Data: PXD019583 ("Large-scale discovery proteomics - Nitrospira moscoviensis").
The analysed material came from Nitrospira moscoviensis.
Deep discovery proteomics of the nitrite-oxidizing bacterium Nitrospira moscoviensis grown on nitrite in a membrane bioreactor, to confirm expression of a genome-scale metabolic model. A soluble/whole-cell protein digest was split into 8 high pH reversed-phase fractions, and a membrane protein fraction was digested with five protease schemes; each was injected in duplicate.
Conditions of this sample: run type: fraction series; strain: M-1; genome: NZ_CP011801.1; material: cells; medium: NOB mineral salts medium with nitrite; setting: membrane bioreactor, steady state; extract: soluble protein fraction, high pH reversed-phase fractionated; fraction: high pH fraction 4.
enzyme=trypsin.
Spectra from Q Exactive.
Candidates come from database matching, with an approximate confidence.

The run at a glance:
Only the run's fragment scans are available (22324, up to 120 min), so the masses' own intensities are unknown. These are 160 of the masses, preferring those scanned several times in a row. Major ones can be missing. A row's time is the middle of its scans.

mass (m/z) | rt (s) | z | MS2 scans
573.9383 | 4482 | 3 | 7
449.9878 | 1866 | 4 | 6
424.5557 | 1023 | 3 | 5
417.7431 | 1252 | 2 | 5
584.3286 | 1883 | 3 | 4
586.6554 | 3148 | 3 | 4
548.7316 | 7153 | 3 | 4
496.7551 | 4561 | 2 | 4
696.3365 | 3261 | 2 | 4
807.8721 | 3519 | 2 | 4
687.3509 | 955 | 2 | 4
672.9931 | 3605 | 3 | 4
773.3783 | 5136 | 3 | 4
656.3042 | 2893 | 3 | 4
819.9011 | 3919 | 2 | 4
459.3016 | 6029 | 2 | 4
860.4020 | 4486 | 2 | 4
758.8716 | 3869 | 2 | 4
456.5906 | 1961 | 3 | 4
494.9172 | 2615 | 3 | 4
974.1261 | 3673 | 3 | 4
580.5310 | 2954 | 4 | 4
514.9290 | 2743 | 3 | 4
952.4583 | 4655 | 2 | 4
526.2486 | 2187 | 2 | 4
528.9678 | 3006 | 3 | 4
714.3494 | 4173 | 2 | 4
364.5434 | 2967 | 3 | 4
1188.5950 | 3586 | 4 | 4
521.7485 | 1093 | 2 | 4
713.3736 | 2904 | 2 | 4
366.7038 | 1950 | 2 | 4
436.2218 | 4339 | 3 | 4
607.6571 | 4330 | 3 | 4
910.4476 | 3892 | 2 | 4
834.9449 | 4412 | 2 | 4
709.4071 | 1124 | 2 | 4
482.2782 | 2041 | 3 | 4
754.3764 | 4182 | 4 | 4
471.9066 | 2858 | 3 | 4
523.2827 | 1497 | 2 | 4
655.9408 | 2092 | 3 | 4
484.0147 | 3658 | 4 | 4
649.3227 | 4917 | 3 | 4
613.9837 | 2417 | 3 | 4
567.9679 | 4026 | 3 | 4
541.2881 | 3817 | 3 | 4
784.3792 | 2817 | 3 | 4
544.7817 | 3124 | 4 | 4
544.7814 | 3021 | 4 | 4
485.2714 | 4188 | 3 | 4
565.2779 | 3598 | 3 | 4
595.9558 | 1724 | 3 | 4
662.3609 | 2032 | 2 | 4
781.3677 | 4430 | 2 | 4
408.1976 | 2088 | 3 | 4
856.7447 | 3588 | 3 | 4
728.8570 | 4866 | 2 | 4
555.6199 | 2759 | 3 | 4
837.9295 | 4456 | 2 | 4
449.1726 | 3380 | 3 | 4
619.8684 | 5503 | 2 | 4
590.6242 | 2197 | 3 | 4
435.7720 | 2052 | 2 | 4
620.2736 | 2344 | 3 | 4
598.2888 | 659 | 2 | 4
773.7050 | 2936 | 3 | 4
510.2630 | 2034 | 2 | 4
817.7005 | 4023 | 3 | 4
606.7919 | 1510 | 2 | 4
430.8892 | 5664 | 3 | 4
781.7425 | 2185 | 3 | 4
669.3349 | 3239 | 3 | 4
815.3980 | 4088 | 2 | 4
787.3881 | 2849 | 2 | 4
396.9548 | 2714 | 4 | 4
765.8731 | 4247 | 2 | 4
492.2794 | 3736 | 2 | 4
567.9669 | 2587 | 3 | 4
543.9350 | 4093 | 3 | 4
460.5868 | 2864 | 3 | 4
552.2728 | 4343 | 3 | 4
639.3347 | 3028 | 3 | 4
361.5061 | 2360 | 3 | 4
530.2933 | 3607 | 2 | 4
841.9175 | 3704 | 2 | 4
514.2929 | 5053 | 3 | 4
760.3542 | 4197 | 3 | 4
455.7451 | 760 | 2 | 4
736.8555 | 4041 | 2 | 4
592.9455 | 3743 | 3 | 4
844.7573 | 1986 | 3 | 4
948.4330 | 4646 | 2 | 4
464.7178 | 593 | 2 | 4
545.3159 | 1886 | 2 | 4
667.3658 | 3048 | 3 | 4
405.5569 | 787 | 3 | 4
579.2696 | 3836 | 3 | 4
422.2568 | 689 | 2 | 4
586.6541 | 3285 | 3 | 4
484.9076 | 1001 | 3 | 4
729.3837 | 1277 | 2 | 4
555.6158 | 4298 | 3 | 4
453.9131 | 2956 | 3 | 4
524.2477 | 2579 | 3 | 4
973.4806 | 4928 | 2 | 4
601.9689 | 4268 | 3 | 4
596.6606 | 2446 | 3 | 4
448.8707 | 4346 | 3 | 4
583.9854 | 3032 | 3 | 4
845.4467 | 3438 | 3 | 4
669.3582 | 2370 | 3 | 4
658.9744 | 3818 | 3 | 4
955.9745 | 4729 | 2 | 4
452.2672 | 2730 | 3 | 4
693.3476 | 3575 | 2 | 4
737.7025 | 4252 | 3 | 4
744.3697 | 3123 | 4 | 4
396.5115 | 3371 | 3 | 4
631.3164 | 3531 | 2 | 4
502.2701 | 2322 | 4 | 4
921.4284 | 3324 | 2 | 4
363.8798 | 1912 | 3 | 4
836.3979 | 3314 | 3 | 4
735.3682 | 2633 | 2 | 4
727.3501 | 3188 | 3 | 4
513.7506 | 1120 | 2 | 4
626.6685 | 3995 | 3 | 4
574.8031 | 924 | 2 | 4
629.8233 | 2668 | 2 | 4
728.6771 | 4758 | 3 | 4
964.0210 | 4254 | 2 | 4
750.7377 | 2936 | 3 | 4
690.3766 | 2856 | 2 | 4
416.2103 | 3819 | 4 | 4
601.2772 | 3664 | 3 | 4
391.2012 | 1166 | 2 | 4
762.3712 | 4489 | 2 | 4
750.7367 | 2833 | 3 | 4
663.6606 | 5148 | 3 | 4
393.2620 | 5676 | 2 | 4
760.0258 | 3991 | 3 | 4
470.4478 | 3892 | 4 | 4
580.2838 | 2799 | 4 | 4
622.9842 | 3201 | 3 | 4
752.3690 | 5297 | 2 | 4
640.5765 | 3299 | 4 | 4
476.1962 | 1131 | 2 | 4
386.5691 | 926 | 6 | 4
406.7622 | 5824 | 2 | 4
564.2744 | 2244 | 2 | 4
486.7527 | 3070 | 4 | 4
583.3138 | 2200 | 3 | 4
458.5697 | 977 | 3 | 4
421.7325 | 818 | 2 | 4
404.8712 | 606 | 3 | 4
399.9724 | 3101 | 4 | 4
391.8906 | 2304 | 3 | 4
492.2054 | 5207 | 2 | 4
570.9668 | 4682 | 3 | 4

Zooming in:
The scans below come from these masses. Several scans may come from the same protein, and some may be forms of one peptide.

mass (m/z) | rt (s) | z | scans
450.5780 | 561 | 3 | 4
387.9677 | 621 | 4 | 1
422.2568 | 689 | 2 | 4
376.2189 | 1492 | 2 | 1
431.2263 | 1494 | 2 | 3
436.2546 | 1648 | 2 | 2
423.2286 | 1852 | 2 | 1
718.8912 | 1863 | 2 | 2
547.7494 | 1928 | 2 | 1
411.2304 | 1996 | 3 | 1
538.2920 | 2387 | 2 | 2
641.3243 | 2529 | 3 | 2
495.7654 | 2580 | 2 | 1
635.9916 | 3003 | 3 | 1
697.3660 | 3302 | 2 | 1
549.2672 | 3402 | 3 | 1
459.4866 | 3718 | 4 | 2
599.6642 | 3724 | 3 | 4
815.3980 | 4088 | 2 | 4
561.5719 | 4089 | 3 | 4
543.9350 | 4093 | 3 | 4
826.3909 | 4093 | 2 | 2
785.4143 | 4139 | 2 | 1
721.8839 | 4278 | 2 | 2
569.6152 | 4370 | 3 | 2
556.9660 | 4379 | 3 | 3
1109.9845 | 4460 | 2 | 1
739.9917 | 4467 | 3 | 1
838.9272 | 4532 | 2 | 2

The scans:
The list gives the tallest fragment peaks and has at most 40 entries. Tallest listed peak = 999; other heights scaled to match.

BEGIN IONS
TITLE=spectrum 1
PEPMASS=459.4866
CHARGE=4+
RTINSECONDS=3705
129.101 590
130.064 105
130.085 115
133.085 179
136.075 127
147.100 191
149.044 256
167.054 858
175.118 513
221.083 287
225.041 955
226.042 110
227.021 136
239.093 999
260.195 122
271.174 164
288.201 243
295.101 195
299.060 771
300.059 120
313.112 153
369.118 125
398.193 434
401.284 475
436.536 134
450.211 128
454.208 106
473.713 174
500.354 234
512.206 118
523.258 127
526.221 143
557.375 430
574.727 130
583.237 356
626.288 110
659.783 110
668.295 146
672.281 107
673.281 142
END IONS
Proposed peptide: KVLDEGQAGDNIGVLLR with a calcium ion in place of two protons (+37.947 Da) (unlocalised) 0.40; alternatively none of these 0.60
Marked peaks: 175.118 = y1, 401.284 = y3, 557.375 = y5, 583.237 = b11^2, 288.201 = y2, 500.354 = y4, 271.174 = y2-NH3, 668.295 = b13^2, 526.221 = b10^2, 574.727 = b11-NH3^2, 659.783 = b13-NH3^2

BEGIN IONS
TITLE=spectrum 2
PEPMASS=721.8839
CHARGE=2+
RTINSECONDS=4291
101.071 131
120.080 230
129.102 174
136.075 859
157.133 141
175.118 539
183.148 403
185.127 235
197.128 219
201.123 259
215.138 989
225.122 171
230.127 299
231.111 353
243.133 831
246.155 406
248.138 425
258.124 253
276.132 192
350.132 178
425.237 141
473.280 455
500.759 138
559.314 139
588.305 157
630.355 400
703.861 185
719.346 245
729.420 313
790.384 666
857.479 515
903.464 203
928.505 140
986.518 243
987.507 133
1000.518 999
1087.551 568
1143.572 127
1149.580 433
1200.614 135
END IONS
Proposed peptide: ELISPIAMDQGLR 0.99
Marked peaks: 1000.518 = y9, 215.138 = a2, 243.133 = b2, 790.384 = y7, 1087.551 = y10, 175.118 = y1, 473.280 = y4, 201.123 = int. IS, 719.346 = y6, 185.127 = int. IA, 903.464 = y8, 225.122 = b2-H2O, 588.305 = y5, 425.237 = b4-H2O, 157.133 = int. IA-CO, 500.759 = y9^2, 101.071 = imm(Q)

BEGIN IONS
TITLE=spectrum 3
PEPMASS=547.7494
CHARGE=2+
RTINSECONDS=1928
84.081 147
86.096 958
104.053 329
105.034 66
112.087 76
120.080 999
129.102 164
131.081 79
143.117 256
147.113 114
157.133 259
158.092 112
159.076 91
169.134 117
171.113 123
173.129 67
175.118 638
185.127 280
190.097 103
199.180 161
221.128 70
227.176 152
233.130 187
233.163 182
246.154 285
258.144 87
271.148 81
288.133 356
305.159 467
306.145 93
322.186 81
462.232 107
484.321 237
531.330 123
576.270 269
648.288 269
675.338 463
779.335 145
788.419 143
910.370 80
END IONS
Proposed peptide: LAMMTGEDAR 0.99
Marked peaks: 86.096 = imm(L/I), 175.118 = y1, 104.053 = imm(M), 246.154 = y2, 185.127 = b2, 648.288 = y6, 157.133 = a2, 779.335 = y7, 158.092 = y1-NH3, 910.370 = y8, 112.087 = imm(R-NH3)

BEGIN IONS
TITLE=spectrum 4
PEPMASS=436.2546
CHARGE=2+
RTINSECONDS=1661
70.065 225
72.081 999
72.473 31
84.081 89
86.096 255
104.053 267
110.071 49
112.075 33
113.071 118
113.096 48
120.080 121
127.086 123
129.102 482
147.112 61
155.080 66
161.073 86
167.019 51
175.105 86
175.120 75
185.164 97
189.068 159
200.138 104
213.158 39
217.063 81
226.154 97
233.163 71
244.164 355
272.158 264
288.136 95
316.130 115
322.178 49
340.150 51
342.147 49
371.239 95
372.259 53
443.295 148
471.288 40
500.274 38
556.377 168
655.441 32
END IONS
Proposed peptide: [+27.9949]-GMVLAKPK 0.85; alternatively none of these 0.15
Marked peaks: 72.081 = imm(V), 129.102 = y1-H2O, 244.164 = y2, 104.053 = imm(M), 86.096 = imm(L/I), 70.065 = imm(P), 556.377 = y5, 189.068 = a2, 443.295 = y4, 316.130 = b3, 200.138 = int. AK, 185.164 = int. VL-CO, 226.154 = y2-H2O, 288.136 = a3, 84.081 = imm(K-NH3), 217.063 = b2, 147.112 = y1, 372.259 = y3, 213.158 = int. VL, 655.441 = y6

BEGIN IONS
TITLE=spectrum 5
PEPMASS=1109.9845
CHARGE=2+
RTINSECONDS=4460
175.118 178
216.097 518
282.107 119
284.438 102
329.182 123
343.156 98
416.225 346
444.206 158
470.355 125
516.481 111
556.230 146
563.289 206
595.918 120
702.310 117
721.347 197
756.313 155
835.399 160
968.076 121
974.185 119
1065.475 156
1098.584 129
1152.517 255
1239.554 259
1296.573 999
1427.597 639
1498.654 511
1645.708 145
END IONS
Proposed peptide: TNLDEFAMGSSTENSAFGPSR with an M+1 precursor 0.99
Marked peaks: 1296.573 = y13, 1427.597 = y14, 216.097 = b2, 1498.654 = y15, 416.225 = y4, 1239.554 = y12, 1152.517 = y11, 563.289 = y5, 721.347 = y7, 175.118 = y1, 835.399 = y8, 444.206 = b4, 1065.475 = y10, 556.230 = b5-NH3, 1645.708 = y16, 329.182 = b3, 702.310 = b6-H2O

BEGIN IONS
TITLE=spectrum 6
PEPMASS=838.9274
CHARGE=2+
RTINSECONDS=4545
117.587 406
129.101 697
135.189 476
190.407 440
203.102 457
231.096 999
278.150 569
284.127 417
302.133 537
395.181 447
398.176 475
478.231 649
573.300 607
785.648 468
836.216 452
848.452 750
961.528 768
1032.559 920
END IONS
Proposed peptide: TEATNQAITGVLAEMK 0.90
Marked peaks: 231.096 = b2, 1032.559 = y10, 961.528 = y9, 848.452 = y8, 129.101 = y1-H2O, 478.231 = y4, 573.300 = y5-H2O, 278.150 = y2, 302.133 = b3, 203.102 = a2, 284.127 = b3-H2O

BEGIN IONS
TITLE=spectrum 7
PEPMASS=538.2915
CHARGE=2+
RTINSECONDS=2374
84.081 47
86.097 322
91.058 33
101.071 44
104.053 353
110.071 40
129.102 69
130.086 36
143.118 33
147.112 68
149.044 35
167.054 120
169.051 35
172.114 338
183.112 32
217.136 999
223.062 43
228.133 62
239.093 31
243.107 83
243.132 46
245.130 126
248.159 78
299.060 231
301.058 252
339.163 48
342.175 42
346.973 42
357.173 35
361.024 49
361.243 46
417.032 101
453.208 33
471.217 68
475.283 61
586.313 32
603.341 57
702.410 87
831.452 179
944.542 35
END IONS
Proposed peptide: MIEVQNITK 0.99
Marked peaks: 217.136 = a2, 104.053 = imm(M), 86.097 = imm(L/I), 831.452 = y7, 245.130 = b2, 702.410 = y6, 243.107 = int. QN, 248.159 = y2, 129.102 = y1-H2O, 147.112 = y1, 471.217 = int. EVQN, 228.133 = int. VQ, 475.283 = y4, 603.341 = y5, 339.163 = int. EVQ-H2O, 84.081 = imm(K-NH3), 361.243 = y3, 243.132 = int. IE, 101.071 = imm(Q), 342.175 = int. VQN, 130.086 = y1-NH3, 357.173 = int. EVQ, 944.542 = y8, 586.313 = y5-NH3

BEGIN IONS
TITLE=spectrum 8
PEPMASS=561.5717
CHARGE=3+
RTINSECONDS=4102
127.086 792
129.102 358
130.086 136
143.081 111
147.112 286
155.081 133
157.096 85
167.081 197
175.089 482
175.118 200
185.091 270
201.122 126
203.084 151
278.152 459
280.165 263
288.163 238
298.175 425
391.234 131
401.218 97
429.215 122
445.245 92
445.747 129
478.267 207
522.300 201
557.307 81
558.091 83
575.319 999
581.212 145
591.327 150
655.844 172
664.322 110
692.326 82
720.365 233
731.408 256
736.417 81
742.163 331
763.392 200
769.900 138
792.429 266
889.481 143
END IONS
Proposed peptide: AMEGDQGPLGVPSIMK with an iron(III) ion in place of three protons (+52.911 Da); the site is not settled 0.90
Marked peaks: 575.319 = y5, 127.086 = int. GP-CO, 175.089 = a2, 278.152 = y2, 298.175 = int. PSI, 129.102 = y1-H2O, 742.163 = b7, 147.112 = y1, 185.091 = int. PS, 280.165 = int. PSI-H2O, 731.408 = y7, 288.163 = y5^2, 478.267 = y4, 167.081 = int. PS-H2O, 203.084 = b2, 130.086 = y1-NH3, 155.081 = int. GP, 391.234 = y3, 201.122 = int. SI, 429.215 = int. PSIM, 157.096 = int. GV, 557.307 = y5-H2O

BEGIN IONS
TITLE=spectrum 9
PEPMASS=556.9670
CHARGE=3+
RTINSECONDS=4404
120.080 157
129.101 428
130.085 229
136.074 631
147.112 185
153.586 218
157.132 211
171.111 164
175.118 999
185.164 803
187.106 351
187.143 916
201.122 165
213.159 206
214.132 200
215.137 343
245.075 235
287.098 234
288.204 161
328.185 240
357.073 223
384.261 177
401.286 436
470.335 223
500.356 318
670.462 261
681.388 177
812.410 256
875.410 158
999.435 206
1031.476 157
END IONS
Proposed peptide: VLDEGQAGDNIGVLLR 0.90
Marked peaks: 175.118 = y1, 185.164 = a2, 401.286 = y3, 500.356 = y4, 670.462 = y6, 328.185 = b3, 287.098 = int. GDN, 213.159 = b2, 999.435 = b10, 384.261 = y3-NH3, 288.204 = y2

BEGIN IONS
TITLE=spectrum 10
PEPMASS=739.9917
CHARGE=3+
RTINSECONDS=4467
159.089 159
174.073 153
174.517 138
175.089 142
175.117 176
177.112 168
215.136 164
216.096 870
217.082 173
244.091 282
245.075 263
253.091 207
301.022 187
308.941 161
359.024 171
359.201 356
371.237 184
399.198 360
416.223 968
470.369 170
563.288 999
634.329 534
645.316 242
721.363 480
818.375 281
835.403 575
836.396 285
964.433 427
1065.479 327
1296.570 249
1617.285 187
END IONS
Proposed peptide: TNLDEFAMGSSTENSAFGPSR 0.99
Marked peaks: 563.288 = y5, 416.223 = y4, 216.096 = b2, 835.403 = y8, 634.329 = y6, 721.363 = y7, 964.433 = y9, 399.198 = y4-NH3, 359.201 = y3, 1065.479 = y10, 244.091 = int. EN, 818.375 = y8-NH3, 245.075 = int. DE, 1296.570 = y13, 175.117 = y1, 217.082 = int. DE-CO

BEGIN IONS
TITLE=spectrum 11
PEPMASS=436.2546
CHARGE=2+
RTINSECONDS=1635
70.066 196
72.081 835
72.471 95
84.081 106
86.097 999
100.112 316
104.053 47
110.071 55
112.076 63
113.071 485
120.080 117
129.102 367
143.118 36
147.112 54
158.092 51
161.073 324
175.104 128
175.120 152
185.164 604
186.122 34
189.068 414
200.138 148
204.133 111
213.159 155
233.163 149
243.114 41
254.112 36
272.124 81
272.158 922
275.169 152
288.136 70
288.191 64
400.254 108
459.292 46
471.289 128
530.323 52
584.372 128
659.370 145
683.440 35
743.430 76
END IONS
Proposed peptide: GMVLAK[+27.9949]PK 0.35; alternatively GMVLAKPK[+27.9949] 0.15; alternatively none of these 0.50
The doubt is over which residue is modified.
Marked peaks (top candidate): 86.097 = imm(L/I), 72.081 = imm(V), 185.164 = int. VL-CO, 189.068 = b2, 129.102 = y1-H2O, 161.073 = a2, 70.066 = imm(P), 213.159 = int. VL, 471.289 = y4, 584.372 = y5, 400.254 = y3, 84.081 = imm(K-NH3), 288.136 = b3, 147.112 = y1, 104.053 = imm(M), 683.440 = y6

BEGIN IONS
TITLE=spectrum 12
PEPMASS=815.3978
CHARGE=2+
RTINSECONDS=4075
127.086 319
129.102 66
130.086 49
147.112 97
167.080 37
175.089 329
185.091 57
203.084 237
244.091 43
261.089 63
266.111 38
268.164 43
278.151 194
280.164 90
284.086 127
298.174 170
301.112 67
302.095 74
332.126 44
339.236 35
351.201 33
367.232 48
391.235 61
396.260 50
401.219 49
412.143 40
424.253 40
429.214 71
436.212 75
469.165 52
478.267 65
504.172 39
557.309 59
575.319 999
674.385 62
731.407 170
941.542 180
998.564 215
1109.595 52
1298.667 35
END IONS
Against scan 8, the neutral mass is about 52.91 Da lighter. Shared peaks include scan 8's b2, y1, y2, y3, y4, y5 and y7.
Proposed peptide: AMEGDQGPLGVPSIMK 0.99
Marked peaks: 575.319 = y5, 175.089 = a2, 203.084 = b2, 998.564 = y10, 278.151 = y2, 941.542 = y9, 731.407 = y7, 298.174 = int. PSI, 284.086 = int. EGD-H2O, 147.112 = y1, 280.164 = int. PSI-H2O, 302.095 = int. EGD, 429.214 = int. PSIM, 301.112 = int. GDQ, 129.102 = y1-H2O, 478.267 = y4, 261.089 = int. ME, 674.385 = y6, 391.235 = y3, 557.309 = y5-H2O, 185.091 = int. PS, 1109.595 = y11-NH3, 130.086 = y1-NH3, 367.232 = int. PLGV, 332.126 = b3, 268.164 = int. GPL, 244.091 = int. DQ, 504.172 = b5, 167.080 = int. PS-H2O, 1298.667 = y13

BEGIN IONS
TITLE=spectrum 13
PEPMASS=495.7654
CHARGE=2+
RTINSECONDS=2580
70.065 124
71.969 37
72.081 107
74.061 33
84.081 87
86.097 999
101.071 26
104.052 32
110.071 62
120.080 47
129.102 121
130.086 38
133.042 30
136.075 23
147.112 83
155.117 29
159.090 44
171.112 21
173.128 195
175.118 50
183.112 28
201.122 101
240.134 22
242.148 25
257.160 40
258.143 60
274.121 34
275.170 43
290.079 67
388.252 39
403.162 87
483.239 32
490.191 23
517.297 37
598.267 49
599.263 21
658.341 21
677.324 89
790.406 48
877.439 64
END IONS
Proposed peptide: LSLC[+57.0215]ELQK 0.99
Marked peaks: 86.097 = imm(L/I), 173.128 = a2, 129.102 = y1-H2O, 201.122 = b2, 677.324 = y5, 84.081 = imm(K-NH3), 403.162 = int. LC[+57.0215]E, 147.112 = y1, 290.079 = int. C[+57.0215]E, 877.439 = y7, 258.143 = y2-NH3, 790.406 = y6, 275.170 = y2, 257.160 = y2-H2O, 388.252 = y3, 130.086 = y1-NH3, 517.297 = y4, 274.121 = int. LC[+57.0215], 133.042 = imm(C(cam)), 183.112 = b2-H2O, 101.071 = imm(Q), 242.148 = int. LQ, 490.191 = int. SLC[+57.0215]E

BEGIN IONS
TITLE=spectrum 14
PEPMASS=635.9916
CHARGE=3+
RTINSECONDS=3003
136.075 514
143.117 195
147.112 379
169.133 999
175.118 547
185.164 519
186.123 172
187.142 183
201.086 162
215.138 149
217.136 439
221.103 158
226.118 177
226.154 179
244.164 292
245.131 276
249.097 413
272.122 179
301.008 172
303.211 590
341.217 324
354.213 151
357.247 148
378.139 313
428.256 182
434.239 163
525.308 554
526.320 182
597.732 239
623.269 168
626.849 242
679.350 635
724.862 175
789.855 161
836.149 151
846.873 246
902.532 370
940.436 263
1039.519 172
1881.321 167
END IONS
Proposed peptide: IMTIAISHVEYETDKR 0.90
Marked peaks: 303.211 = y2, 175.118 = y1, 136.075 = imm(Y), 217.136 = a2, 245.131 = b2, 940.436 = y7, 434.239 = b8^2

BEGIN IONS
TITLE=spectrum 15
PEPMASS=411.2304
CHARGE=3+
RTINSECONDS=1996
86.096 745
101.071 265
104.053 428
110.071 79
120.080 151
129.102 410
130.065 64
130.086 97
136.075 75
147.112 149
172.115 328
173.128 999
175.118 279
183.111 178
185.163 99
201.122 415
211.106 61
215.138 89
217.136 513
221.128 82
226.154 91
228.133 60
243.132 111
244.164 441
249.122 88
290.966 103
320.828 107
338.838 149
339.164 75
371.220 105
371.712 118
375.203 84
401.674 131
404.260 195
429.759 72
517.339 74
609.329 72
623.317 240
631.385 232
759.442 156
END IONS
Compared with scan 7, this peptide measures about 156.10 Da heavier. Shifted by that mass: that scan's y2 to 404.260 (y3 here), y3 to 517.339 (y4 here), y4 to 631.385 (y5 here), y5 to 759.442 (y6 here).
Proposed peptide: MIEVQNITKR 0.99
Marked peaks: 86.096 = imm(L/I), 217.136 = a2, 104.053 = imm(M), 175.118 = y1, 101.071 = imm(Q), 631.385 = y5, 404.260 = y3, 759.442 = y6, 371.712 = y6-NH3^2, 371.220 = y6-H2O^2, 517.339 = y4, 429.759 = y7^2

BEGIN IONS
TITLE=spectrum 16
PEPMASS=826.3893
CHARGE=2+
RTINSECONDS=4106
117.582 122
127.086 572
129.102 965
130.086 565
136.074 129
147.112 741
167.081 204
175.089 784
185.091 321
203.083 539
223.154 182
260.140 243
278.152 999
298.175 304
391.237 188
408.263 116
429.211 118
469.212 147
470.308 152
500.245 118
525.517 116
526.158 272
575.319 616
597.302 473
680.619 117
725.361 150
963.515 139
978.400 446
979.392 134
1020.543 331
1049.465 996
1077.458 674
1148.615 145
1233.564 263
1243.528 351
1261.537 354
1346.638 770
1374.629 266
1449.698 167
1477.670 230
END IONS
Proposed peptide: no reliable match

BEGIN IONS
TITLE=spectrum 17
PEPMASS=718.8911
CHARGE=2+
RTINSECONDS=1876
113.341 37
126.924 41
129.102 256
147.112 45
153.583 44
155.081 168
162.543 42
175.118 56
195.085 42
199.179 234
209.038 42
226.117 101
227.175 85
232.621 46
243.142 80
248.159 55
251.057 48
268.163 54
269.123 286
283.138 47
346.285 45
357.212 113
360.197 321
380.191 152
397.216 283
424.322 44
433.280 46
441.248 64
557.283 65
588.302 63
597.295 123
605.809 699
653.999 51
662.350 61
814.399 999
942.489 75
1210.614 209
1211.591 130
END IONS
Proposed peptide: ILPGNKPELDGAGR 0.99
Marked peaks: 814.399 = y8, 605.809 = y12^2, 360.197 = y4, 269.123 = int. PGN, 397.216 = int. PGNK, 199.179 = a2, 1210.614 = y12, 155.081 = int. PG, 597.295 = y12-NH3^2, 227.175 = b2, 243.142 = int. NK, 942.489 = y9, 557.283 = y11^2, 588.302 = y6, 662.350 = y13^2, 175.118 = y1, 268.163 = int. LPG

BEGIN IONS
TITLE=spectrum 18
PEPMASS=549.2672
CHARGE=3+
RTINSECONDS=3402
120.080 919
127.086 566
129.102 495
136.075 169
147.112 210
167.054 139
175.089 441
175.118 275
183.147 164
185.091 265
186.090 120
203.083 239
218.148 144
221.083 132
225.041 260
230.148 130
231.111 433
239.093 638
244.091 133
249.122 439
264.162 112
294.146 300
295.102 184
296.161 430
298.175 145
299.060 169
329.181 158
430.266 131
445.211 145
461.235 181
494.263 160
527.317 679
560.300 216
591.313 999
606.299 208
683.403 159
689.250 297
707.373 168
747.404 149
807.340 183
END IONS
Relative to scan 12, this peptide measures about 16.00 Da heavier. The peaks in common include scan 12's b2 and y1. Shifted by that mass: that scan's y2 to 294.146, y4 to 494.263, y5 to 591.313, y7 to 747.404.
Proposed peptide: AMEGDQGPLGVPSIM[+15.9949]K 0.90
Marked peaks: 591.313 = y5, 527.317 = y5-CH4SO, 129.102 = y1-H2O, 175.089 = a2, 296.161 = y5^2, 294.146 = y2, 689.250 = b7, 203.083 = b2, 147.112 = y1, 494.263 = y4, 683.403 = y7-CH4SO, 747.404 = y7, 445.211 = int. PSIM[+15.9949], 298.175 = int. PSI, 430.266 = y4-CH4SO, 230.148 = y2-CH4SO, 264.162 = y5-CH4SO^2

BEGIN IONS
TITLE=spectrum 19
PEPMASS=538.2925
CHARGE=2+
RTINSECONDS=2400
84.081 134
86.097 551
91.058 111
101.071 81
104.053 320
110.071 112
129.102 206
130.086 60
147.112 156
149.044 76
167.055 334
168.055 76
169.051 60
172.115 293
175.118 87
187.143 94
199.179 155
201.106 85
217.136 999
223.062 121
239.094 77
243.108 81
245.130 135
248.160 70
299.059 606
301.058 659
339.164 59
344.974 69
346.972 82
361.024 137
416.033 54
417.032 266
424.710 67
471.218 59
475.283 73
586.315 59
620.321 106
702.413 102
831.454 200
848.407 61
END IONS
Same precursor as scan 7 and at about the same time. Shared peaks include scan 7's b2, y1, y2, y4, y6 and y7.
Proposed peptide: MIEVQNITK 0.99
Marked peaks: 217.136 = a2, 86.097 = imm(L/I), 104.053 = imm(M), 129.102 = y1-H2O, 831.454 = y7, 147.112 = y1, 245.130 = b2, 84.081 = imm(K-NH3), 702.413 = y6, 101.071 = imm(Q), 475.283 = y4, 248.160 = y2, 130.086 = y1-NH3, 586.315 = y5-NH3, 471.218 = int. EVQN

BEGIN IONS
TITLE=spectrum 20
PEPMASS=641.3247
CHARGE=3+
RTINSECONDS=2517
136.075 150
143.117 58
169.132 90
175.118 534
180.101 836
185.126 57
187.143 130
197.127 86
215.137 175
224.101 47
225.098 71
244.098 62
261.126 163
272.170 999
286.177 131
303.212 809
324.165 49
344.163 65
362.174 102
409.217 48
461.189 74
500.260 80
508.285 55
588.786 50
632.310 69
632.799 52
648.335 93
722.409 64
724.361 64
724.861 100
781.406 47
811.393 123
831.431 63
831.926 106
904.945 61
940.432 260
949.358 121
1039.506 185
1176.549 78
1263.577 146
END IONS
Relative to scan 14, this peptide measures about 16.00 Da heavier. Shared peaks include that scan's y1, y2 and y7. Shifted by that mass: scan 14's b2 to 261.126.
Proposed peptide: IM[+15.9949]TIAISHVEYETDKR 0.99
Marked peaks: 303.212 = y2, 175.118 = y1, 940.432 = y7, 1039.506 = y8, 215.137 = int. TI, 261.126 = b2, 136.075 = imm(Y), 1263.577 = y10, 286.177 = int. TIA, 187.143 = int. TI-CO, 811.393 = y6, 831.926 = y14^2 isotope, 362.174 = b3, 724.861 = y12^2 isotope, 648.335 = y5, 197.127 = b2-CH4SO, 1176.549 = y9, 225.098 = int. SH, 632.310 = y10^2, 344.163 = b3-H2O, 724.361 = y12^2, 831.431 = y14^2, 904.945 = y15^2, 185.126 = int. IA, 588.786 = y9^2, 324.165 = int. SHV, 409.217 = int. AISH

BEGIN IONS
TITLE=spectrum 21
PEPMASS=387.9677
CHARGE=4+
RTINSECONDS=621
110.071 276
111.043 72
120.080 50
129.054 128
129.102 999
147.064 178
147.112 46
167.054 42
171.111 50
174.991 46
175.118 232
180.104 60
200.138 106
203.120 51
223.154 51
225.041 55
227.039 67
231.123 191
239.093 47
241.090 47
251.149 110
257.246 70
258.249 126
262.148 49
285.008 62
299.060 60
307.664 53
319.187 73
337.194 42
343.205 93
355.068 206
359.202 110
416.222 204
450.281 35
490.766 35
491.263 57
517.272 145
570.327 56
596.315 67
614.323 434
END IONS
Proposed peptide: AKHLTQGAKPTGPSR 0.99
Marked peaks: 614.323 = y6, 110.071 = imm(H), 175.118 = y1, 416.222 = y4, 517.272 = y5, 251.149 = int. HL, 359.202 = y3, 200.138 = b2, 319.187 = b3-H2O, 596.315 = y6-H2O, 180.104 = y3^2, 491.263 = y10-NH3^2, 307.664 = y6^2, 223.154 = int. HL-CO, 262.148 = y2, 337.194 = b3, 450.281 = b4, 490.766 = y10-H2O^2

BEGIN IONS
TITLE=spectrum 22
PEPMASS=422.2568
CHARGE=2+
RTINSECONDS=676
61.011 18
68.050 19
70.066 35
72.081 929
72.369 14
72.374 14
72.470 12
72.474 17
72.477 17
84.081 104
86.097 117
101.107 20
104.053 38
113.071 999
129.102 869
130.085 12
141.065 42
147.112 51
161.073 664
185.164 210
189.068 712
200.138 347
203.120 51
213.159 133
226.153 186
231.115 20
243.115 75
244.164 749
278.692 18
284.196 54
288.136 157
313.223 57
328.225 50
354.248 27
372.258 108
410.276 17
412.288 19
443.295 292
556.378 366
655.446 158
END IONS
Compared with scan 4, the neutral mass is about 28.00 Da lighter. Recurring here: that scan's y1, y2, y3, y4, y5 and y6. Shifted by that mass: scan 4's b2 to 189.068, b3 to 288.136.
Proposed peptide: GMVLAKPK 0.99
Marked peaks: 72.081 = imm(V), 129.102 = y1-H2O, 244.164 = y2, 189.068 = b2, 161.073 = a2, 556.378 = y5, 200.138 = int. AK, 443.295 = y4, 185.164 = int. VL-CO, 226.153 = y2-H2O, 655.446 = y6, 288.136 = b3, 213.159 = int. VL, 86.097 = imm(L/I), 372.258 = y3, 84.081 = imm(K-NH3), 313.223 = int. LAK, 284.196 = int. VLA, 147.112 = y1, 203.120 = int. MV-CO, 328.225 = y6^2, 104.053 = imm(M), 70.066 = imm(P), 354.248 = y3-H2O, 231.115 = int. MV, 101.107 = imm(K), 412.288 = int. VLAK, 278.692 = y5^2, 410.276 = int. LAKP, 130.085 = y1-NH3

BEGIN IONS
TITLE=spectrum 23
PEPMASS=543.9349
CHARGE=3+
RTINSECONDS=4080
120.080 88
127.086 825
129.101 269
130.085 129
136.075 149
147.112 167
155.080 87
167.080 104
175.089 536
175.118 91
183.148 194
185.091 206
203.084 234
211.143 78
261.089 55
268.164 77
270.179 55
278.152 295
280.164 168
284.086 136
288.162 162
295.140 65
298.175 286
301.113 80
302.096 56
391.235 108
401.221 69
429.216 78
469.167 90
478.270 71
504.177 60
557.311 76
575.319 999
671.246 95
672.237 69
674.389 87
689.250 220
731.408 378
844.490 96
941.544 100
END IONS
Same neutral mass as scan 12, at another charge and at about the same time. Shared peaks include that scan's y1, y2, y3, y4, y5, y6, y7 and y9.
Proposed peptide: AMEGDQGPLGVPSIMK 0.99
Marked peaks: 575.319 = y5, 127.086 = int. GP-CO, 175.089 = a2, 731.408 = y7, 278.152 = y2, 298.175 = int. PSI, 129.101 = y1-H2O, 203.084 = b2, 689.250 = b7, 185.091 = int. PS, 183.148 = int. PL-CO, 280.164 = int. PSI-H2O, 147.112 = y1, 288.162 = y5^2, 284.086 = int. EGD-H2O, 130.085 = y1-NH3, 391.235 = y3, 167.080 = int. PS-H2O, 941.544 = y9, 844.490 = y8, 671.246 = b7-H2O, 155.080 = int. GP, 674.389 = y6, 301.113 = int. GDQ, 211.143 = int. PL, 429.216 = int. PSIM, 268.164 = int. GPL, 557.311 = y5-H2O, 478.270 = y4, 504.177 = b5, 302.096 = int. EGD, 261.089 = int. ME, 270.179 = int. LGV

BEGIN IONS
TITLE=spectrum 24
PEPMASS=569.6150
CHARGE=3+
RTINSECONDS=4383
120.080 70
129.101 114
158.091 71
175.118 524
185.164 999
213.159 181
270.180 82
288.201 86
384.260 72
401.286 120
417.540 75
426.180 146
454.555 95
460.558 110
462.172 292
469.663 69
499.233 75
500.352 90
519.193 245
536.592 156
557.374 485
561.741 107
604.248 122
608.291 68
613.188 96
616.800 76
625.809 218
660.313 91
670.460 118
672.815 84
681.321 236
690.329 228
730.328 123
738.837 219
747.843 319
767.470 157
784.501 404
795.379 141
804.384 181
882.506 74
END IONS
Relative to scan 9, this peptide measures about 37.94 Da heavier. The peaks in common include that scan's b2, y1, y2, y3, y4 and y6.
Proposed peptide: VLDEGQAGDNIGVLLR, carrying a calcium ion in place of two protons (+37.947 Da) at an undetermined site 0.90
Marked peaks: 185.164 = a2, 175.118 = y1, 557.374 = y5, 784.501 = y7, 747.843 = y14^2, 681.321 = y13-H2O^2, 690.329 = y13^2, 738.837 = y14-H2O^2, 625.809 = y12^2, 804.384 = y15^2, 213.159 = b2, 767.470 = y7-NH3, 536.592 = y15^3, 795.379 = y15-H2O^2, 401.286 = y3, 670.460 = y6, 460.558 = y13^3, 500.352 = y4, 288.201 = y2, 270.180 = int. IGV, 616.800 = y12-H2O^2, 384.260 = y3-NH3, 158.091 = y1-NH3

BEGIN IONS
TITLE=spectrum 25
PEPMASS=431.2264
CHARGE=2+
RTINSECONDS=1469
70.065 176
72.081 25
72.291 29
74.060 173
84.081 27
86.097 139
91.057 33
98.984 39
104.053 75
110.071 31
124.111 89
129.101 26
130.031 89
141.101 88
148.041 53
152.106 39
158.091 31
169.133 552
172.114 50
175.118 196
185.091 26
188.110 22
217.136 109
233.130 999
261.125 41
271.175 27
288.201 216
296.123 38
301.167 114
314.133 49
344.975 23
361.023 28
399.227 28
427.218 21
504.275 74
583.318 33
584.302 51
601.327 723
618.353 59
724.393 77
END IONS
Proposed peptide: M[+15.9949]IPSELR 0.99
Marked peaks: 233.130 = a2, 601.327 = y5, 288.201 = y2, 175.118 = y1, 70.065 = imm(P), 86.097 = imm(L/I), 301.167 = y5^2, 104.053 = imm(M), 504.275 = y4, 584.302 = y5-NH3, 314.133 = int. PSE, 261.125 = b2, 296.123 = int. PSE-H2O, 583.318 = y5-H2O, 158.091 = y1-NH3, 399.227 = precursor-CH4SO^2, 271.175 = y2-NH3, 185.091 = int. PS, 427.218 = int. IPSE

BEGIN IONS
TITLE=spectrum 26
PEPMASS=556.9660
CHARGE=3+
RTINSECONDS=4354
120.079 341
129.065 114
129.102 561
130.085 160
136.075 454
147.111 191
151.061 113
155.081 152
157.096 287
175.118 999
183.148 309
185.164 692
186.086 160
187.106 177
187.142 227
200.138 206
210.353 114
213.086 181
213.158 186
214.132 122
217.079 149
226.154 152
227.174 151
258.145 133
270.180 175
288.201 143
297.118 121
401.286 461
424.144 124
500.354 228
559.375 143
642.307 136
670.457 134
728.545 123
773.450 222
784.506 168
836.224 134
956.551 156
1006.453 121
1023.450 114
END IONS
The same precursor as scan 9. Recurring here: scan 9's b2, y1, y2, y3, y4 and y6.
Proposed peptide: VLDEGQAGDNIGVLLR 0.99
Marked peaks: 175.118 = y1, 185.164 = a2, 401.286 = y3, 500.354 = y4, 213.158 = b2, 270.180 = int. IGV, 784.506 = y7, 956.551 = y9, 288.201 = y2, 642.307 = b6, 670.457 = y6

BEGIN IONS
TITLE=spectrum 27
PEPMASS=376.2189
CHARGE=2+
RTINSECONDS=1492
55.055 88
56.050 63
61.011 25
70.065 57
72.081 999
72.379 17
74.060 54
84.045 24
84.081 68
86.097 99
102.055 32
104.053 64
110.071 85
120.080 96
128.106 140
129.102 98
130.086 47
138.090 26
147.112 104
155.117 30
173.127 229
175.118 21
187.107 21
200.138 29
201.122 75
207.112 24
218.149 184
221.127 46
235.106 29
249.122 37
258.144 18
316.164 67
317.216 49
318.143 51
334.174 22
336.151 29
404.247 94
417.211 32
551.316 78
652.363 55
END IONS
Proposed peptide: VTFSVAK 0.99
Marked peaks: 72.081 = imm(V), 173.127 = a2, 218.149 = y2, 147.112 = y1, 129.102 = y1-H2O, 120.080 = imm(F), 404.247 = y4, 551.316 = y5, 201.122 = b2, 84.081 = imm(K-NH3), 316.164 = int. FSV-H2O, 652.363 = y6, 74.060 = imm(T), 318.143 = int. TFS-H2O, 317.216 = y3, 130.086 = y1-NH3, 221.127 = int. TF-CO, 249.122 = int. TF, 417.211 = b4-H2O, 336.151 = int. TFS, 235.106 = int. FS, 200.138 = y2-H2O, 207.112 = int. FS-CO, 334.174 = int. FSV, 187.107 = int. SV, 258.144 = int. SVA

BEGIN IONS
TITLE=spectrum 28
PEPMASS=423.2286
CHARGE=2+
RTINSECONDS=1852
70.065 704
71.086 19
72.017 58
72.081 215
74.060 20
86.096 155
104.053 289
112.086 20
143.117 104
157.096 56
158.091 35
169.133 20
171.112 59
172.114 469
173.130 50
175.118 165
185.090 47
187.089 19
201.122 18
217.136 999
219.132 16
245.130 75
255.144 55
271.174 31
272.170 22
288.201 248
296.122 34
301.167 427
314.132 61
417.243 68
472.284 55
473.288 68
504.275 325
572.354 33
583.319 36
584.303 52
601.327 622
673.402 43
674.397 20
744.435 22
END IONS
Compared with scan 25, the neutral mass is about 16.00 Da lighter. Shared peaks include that scan's y1, y2, y4, y5 and y5^2. Moved by the same mass: scan 25's b2 to 245.130.
Proposed peptide: MIPSELR 0.99
Marked peaks: 217.136 = a2, 70.065 = imm(P), 601.327 = y5, 301.167 = y5^2, 504.275 = y4, 104.053 = imm(M), 288.201 = y2, 175.118 = y1, 86.096 = imm(L/I), 245.130 = b2, 417.243 = y3, 314.132 = int. PSE, 157.096 = int. PS-CO, 584.303 = y5-NH3, 185.090 = int. PS, 583.319 = y5-H2O, 158.091 = y1-NH3, 296.122 = int. PSE-H2O, 271.174 = y2-NH3, 112.086 = imm(R-NH3)

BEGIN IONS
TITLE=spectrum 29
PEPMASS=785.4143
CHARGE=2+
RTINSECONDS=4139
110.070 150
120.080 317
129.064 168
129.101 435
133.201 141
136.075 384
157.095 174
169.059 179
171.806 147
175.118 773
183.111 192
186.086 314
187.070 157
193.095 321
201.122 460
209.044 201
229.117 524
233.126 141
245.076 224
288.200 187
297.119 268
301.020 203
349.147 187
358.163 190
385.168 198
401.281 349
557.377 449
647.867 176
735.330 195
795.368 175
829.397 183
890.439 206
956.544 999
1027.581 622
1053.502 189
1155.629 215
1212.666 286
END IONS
Relative to scan 26, the neutral mass is about 99.06 Da lighter. The peaks in common include that scan's y1, y2, y3 and y9.
Proposed peptide: LDEGQAGDNIGVLLR 0.99
Marked peaks: 956.544 = y9, 175.118 = y1, 1027.581 = y10, 229.117 = b2, 201.122 = a2, 557.377 = y5, 129.101 = int. GV-CO, 401.281 = y3, 186.086 = int. GQ, 1212.666 = y12, 245.076 = int. DE, 1155.629 = y11, 358.163 = b3, 288.200 = y2, 169.059 = int. EG-H2O, 157.095 = int. GV, 129.064 = int. AG, 187.070 = int. EG

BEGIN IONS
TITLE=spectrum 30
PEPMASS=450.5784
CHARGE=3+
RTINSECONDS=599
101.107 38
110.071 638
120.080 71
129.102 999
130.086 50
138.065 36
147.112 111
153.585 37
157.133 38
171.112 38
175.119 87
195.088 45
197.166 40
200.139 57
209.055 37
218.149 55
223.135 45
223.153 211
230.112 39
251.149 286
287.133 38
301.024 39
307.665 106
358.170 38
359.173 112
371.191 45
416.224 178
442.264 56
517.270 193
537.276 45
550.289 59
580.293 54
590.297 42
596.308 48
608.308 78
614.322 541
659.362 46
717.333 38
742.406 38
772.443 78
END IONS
Relative to scan 21, this peptide measures about 199.13 Da lighter. Recurring here: scan 21's y1, y4, y5, y6 and y6^2. Shifted by that mass: scan 21's b4 to 251.149 (b2 here).
Proposed peptide: HLTQGAKPTGPSR 0.99
Marked peaks: 110.071 = imm(H), 614.322 = y6, 251.149 = b2, 223.153 = a2, 517.270 = y5, 416.224 = y4, 307.665 = y6^2, 175.119 = y1, 608.308 = b6, 550.289 = y11^2, 200.139 = int. AK, 596.308 = y6-H2O, 537.276 = b5, 590.297 = b6-H2O, 230.112 = int. TQ, 742.406 = y7, 358.170 = int. TQGA, 101.107 = imm(K), 287.133 = int. TQG

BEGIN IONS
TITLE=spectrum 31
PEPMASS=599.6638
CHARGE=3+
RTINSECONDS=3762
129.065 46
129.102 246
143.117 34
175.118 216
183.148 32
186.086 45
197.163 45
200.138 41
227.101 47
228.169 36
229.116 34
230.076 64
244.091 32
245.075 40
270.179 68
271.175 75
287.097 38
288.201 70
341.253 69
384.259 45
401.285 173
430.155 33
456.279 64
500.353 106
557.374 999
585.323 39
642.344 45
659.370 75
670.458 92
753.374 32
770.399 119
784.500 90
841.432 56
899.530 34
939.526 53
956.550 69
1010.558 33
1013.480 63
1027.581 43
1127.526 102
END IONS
Compared with scan 9, the neutral mass is about 128.09 Da heavier. The peaks in common include that scan's y1, y2, y3, y4 and y6. Moved by the same mass: that scan's b2 to 341.253 (b3 here), b3 to 456.279 (b4 here), b10 to 1127.526 (b11 here).
Proposed peptide: KVLDEGQAGDNIGVLLR 0.99
Marked peaks: 557.374 = y5, 175.118 = y1, 401.285 = y3, 770.399 = b7, 500.353 = y4, 1127.526 = b11, 670.458 = y6, 784.500 = y7, 271.175 = y2-NH3, 288.201 = y2, 341.253 = b3, 956.550 = y9, 270.179 = int. IGV, 230.076 = int. DN, 456.279 = b4, 1013.480 = b10, 841.432 = b8, 939.526 = y9-NH3, 129.065 = int. AG, 384.259 = y3-NH3, 642.344 = b6, 186.086 = int. GQ, 1027.581 = y10, 245.075 = int. DE, 585.323 = b5, 287.097 = int. GDN, 228.169 = b2, 229.116 = int. LD, 899.530 = y8, 430.155 = int. DEGQ, 1010.558 = y10-NH3, 753.374 = b7-NH3, 244.091 = int. AGD

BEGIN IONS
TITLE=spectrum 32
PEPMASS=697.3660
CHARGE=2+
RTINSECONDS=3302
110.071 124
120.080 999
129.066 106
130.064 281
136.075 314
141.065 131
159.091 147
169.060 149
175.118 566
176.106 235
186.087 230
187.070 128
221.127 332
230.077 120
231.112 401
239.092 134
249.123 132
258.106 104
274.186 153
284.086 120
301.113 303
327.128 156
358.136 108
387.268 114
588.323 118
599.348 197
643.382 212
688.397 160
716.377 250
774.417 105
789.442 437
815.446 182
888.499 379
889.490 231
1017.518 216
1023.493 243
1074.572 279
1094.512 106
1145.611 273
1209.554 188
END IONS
Proposed peptide: FTAGEVTATEIVR 0.99
Marked peaks: 120.080 = imm(F), 175.118 = y1, 789.442 = y7, 231.112 = b2-H2O, 221.127 = a2, 1074.572 = y10, 1145.611 = y11, 599.348 = y5-H2O, 688.397 = y6, 274.186 = y2, 169.060 = int. GE-H2O, 249.123 = b2, 187.070 = int. GE, 387.268 = y3, 129.066 = int. AG, 258.106 = int. AGE

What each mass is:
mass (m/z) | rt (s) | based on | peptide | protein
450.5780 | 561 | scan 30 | HLTQGAKPTGPSR | rpoZ
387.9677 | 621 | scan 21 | AKHLTQGAKPTGPSR | rpoZ
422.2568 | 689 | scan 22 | GMVLAKPK | tufB
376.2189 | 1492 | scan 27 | VTFSVAK | ABC-type transport system, ATPase component (A0A0K2G9F7)
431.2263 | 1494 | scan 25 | M[+15.9949]IPSELR | gcvH
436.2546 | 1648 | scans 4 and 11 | [+27.9949]-GMVLAKPK | tufB
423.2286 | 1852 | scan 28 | MIPSELR | gcvH
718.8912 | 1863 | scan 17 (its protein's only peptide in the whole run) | ILPGNKPELDGAGR | Uncharacterized protein (A0A0K2G6Z0) (rests on one peptide)
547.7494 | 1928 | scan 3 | LAMMTGEDAR | rpoZ
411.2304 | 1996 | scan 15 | MIEVQNITKR | ABC-type transport system, ATPase component (A0A0K2G9F7)
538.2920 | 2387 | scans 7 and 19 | MIEVQNITK | ABC-type transport system, ATPase component (A0A0K2G9F7)
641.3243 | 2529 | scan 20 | IM[+15.9949]TIAISHVEYETDKR | tufB
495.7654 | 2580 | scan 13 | LSLC[+57.0215]ELQK | gatA
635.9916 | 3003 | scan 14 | IMTIAISHVEYETDKR | tufB
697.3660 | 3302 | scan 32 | FTAGEVTATEIVR | gatA
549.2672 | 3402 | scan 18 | AMEGDQGPLGVPSIM[+15.9949]K | tufB
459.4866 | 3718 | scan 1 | KVLDEGQAGDNIGVLLR and a calcium ion in place of two protons (+37.947 Da), position not fixed by the fragments (only a guess) | tufB, if the peptide is right
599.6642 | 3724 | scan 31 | KVLDEGQAGDNIGVLLR | tufB
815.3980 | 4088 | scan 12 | AMEGDQGPLGVPSIMK | tufB
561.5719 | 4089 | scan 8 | AMEGDQGPLGVPSIMK with an iron(III) ion in place of three protons (+52.911 Da) (unlocalised) | tufB
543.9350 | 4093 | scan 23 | AMEGDQGPLGVPSIMK | tufB
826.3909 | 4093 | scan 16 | unlabelled | -
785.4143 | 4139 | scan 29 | LDEGQAGDNIGVLLR | tufB
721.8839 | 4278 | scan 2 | ELISPIAMDQGLR | tufB
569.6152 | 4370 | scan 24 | VLDEGQAGDNIGVLLR and a calcium ion in place of two protons (+37.947 Da), position not fixed by the fragments | tufB
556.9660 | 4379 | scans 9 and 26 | VLDEGQAGDNIGVLLR | tufB
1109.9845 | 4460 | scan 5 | TNLDEFAMGSSTENSAFGPSR with an M+1 precursor | gatA
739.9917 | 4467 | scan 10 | TNLDEFAMGSSTENSAFGPSR | gatA
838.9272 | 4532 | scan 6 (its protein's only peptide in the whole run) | TEATNQAITGVLAEMK | Putative Zn-dependent peptidase, M16 family (A0A0K2GIW3) (rests on one peptide)

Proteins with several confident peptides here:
- Scans 2, 4, 8, 9, 12, 14, 18, 20, 22, 23, 24, 26, 29 and 31: 7 peptides of Elongation factor Tu (tufB, A0A0K2G9S8). These scans cover residues 65-80, 183-198, 271-287, 297-304 and 369-381 of its 401 residues. Scans 1 and 11 may belong here too.
- Scans 3, 21 and 30: 3 peptides of DNA-directed RNA polymerase subunit omega (rpoZ, A0A0K2GC18). These scans cover residues 30-44 and 87-96 of its 121 residues.
- Scans 5, 10, 13 and 32: 3 peptides of Glutamyl-tRNA(Gln) amidotransferase subunit A (gatA, A0A0K2GG32). These scans cover residues 6-13, 15-27 and 122-142 of its 488 residues.
- Scans 7, 15, 19 and 27: 3 peptides of ABC-type transport system, ATPase component (NITMOv2_1175, A0A0K2G9F7). These scans cover residues 1-10 and 20-26 of its 331 residues.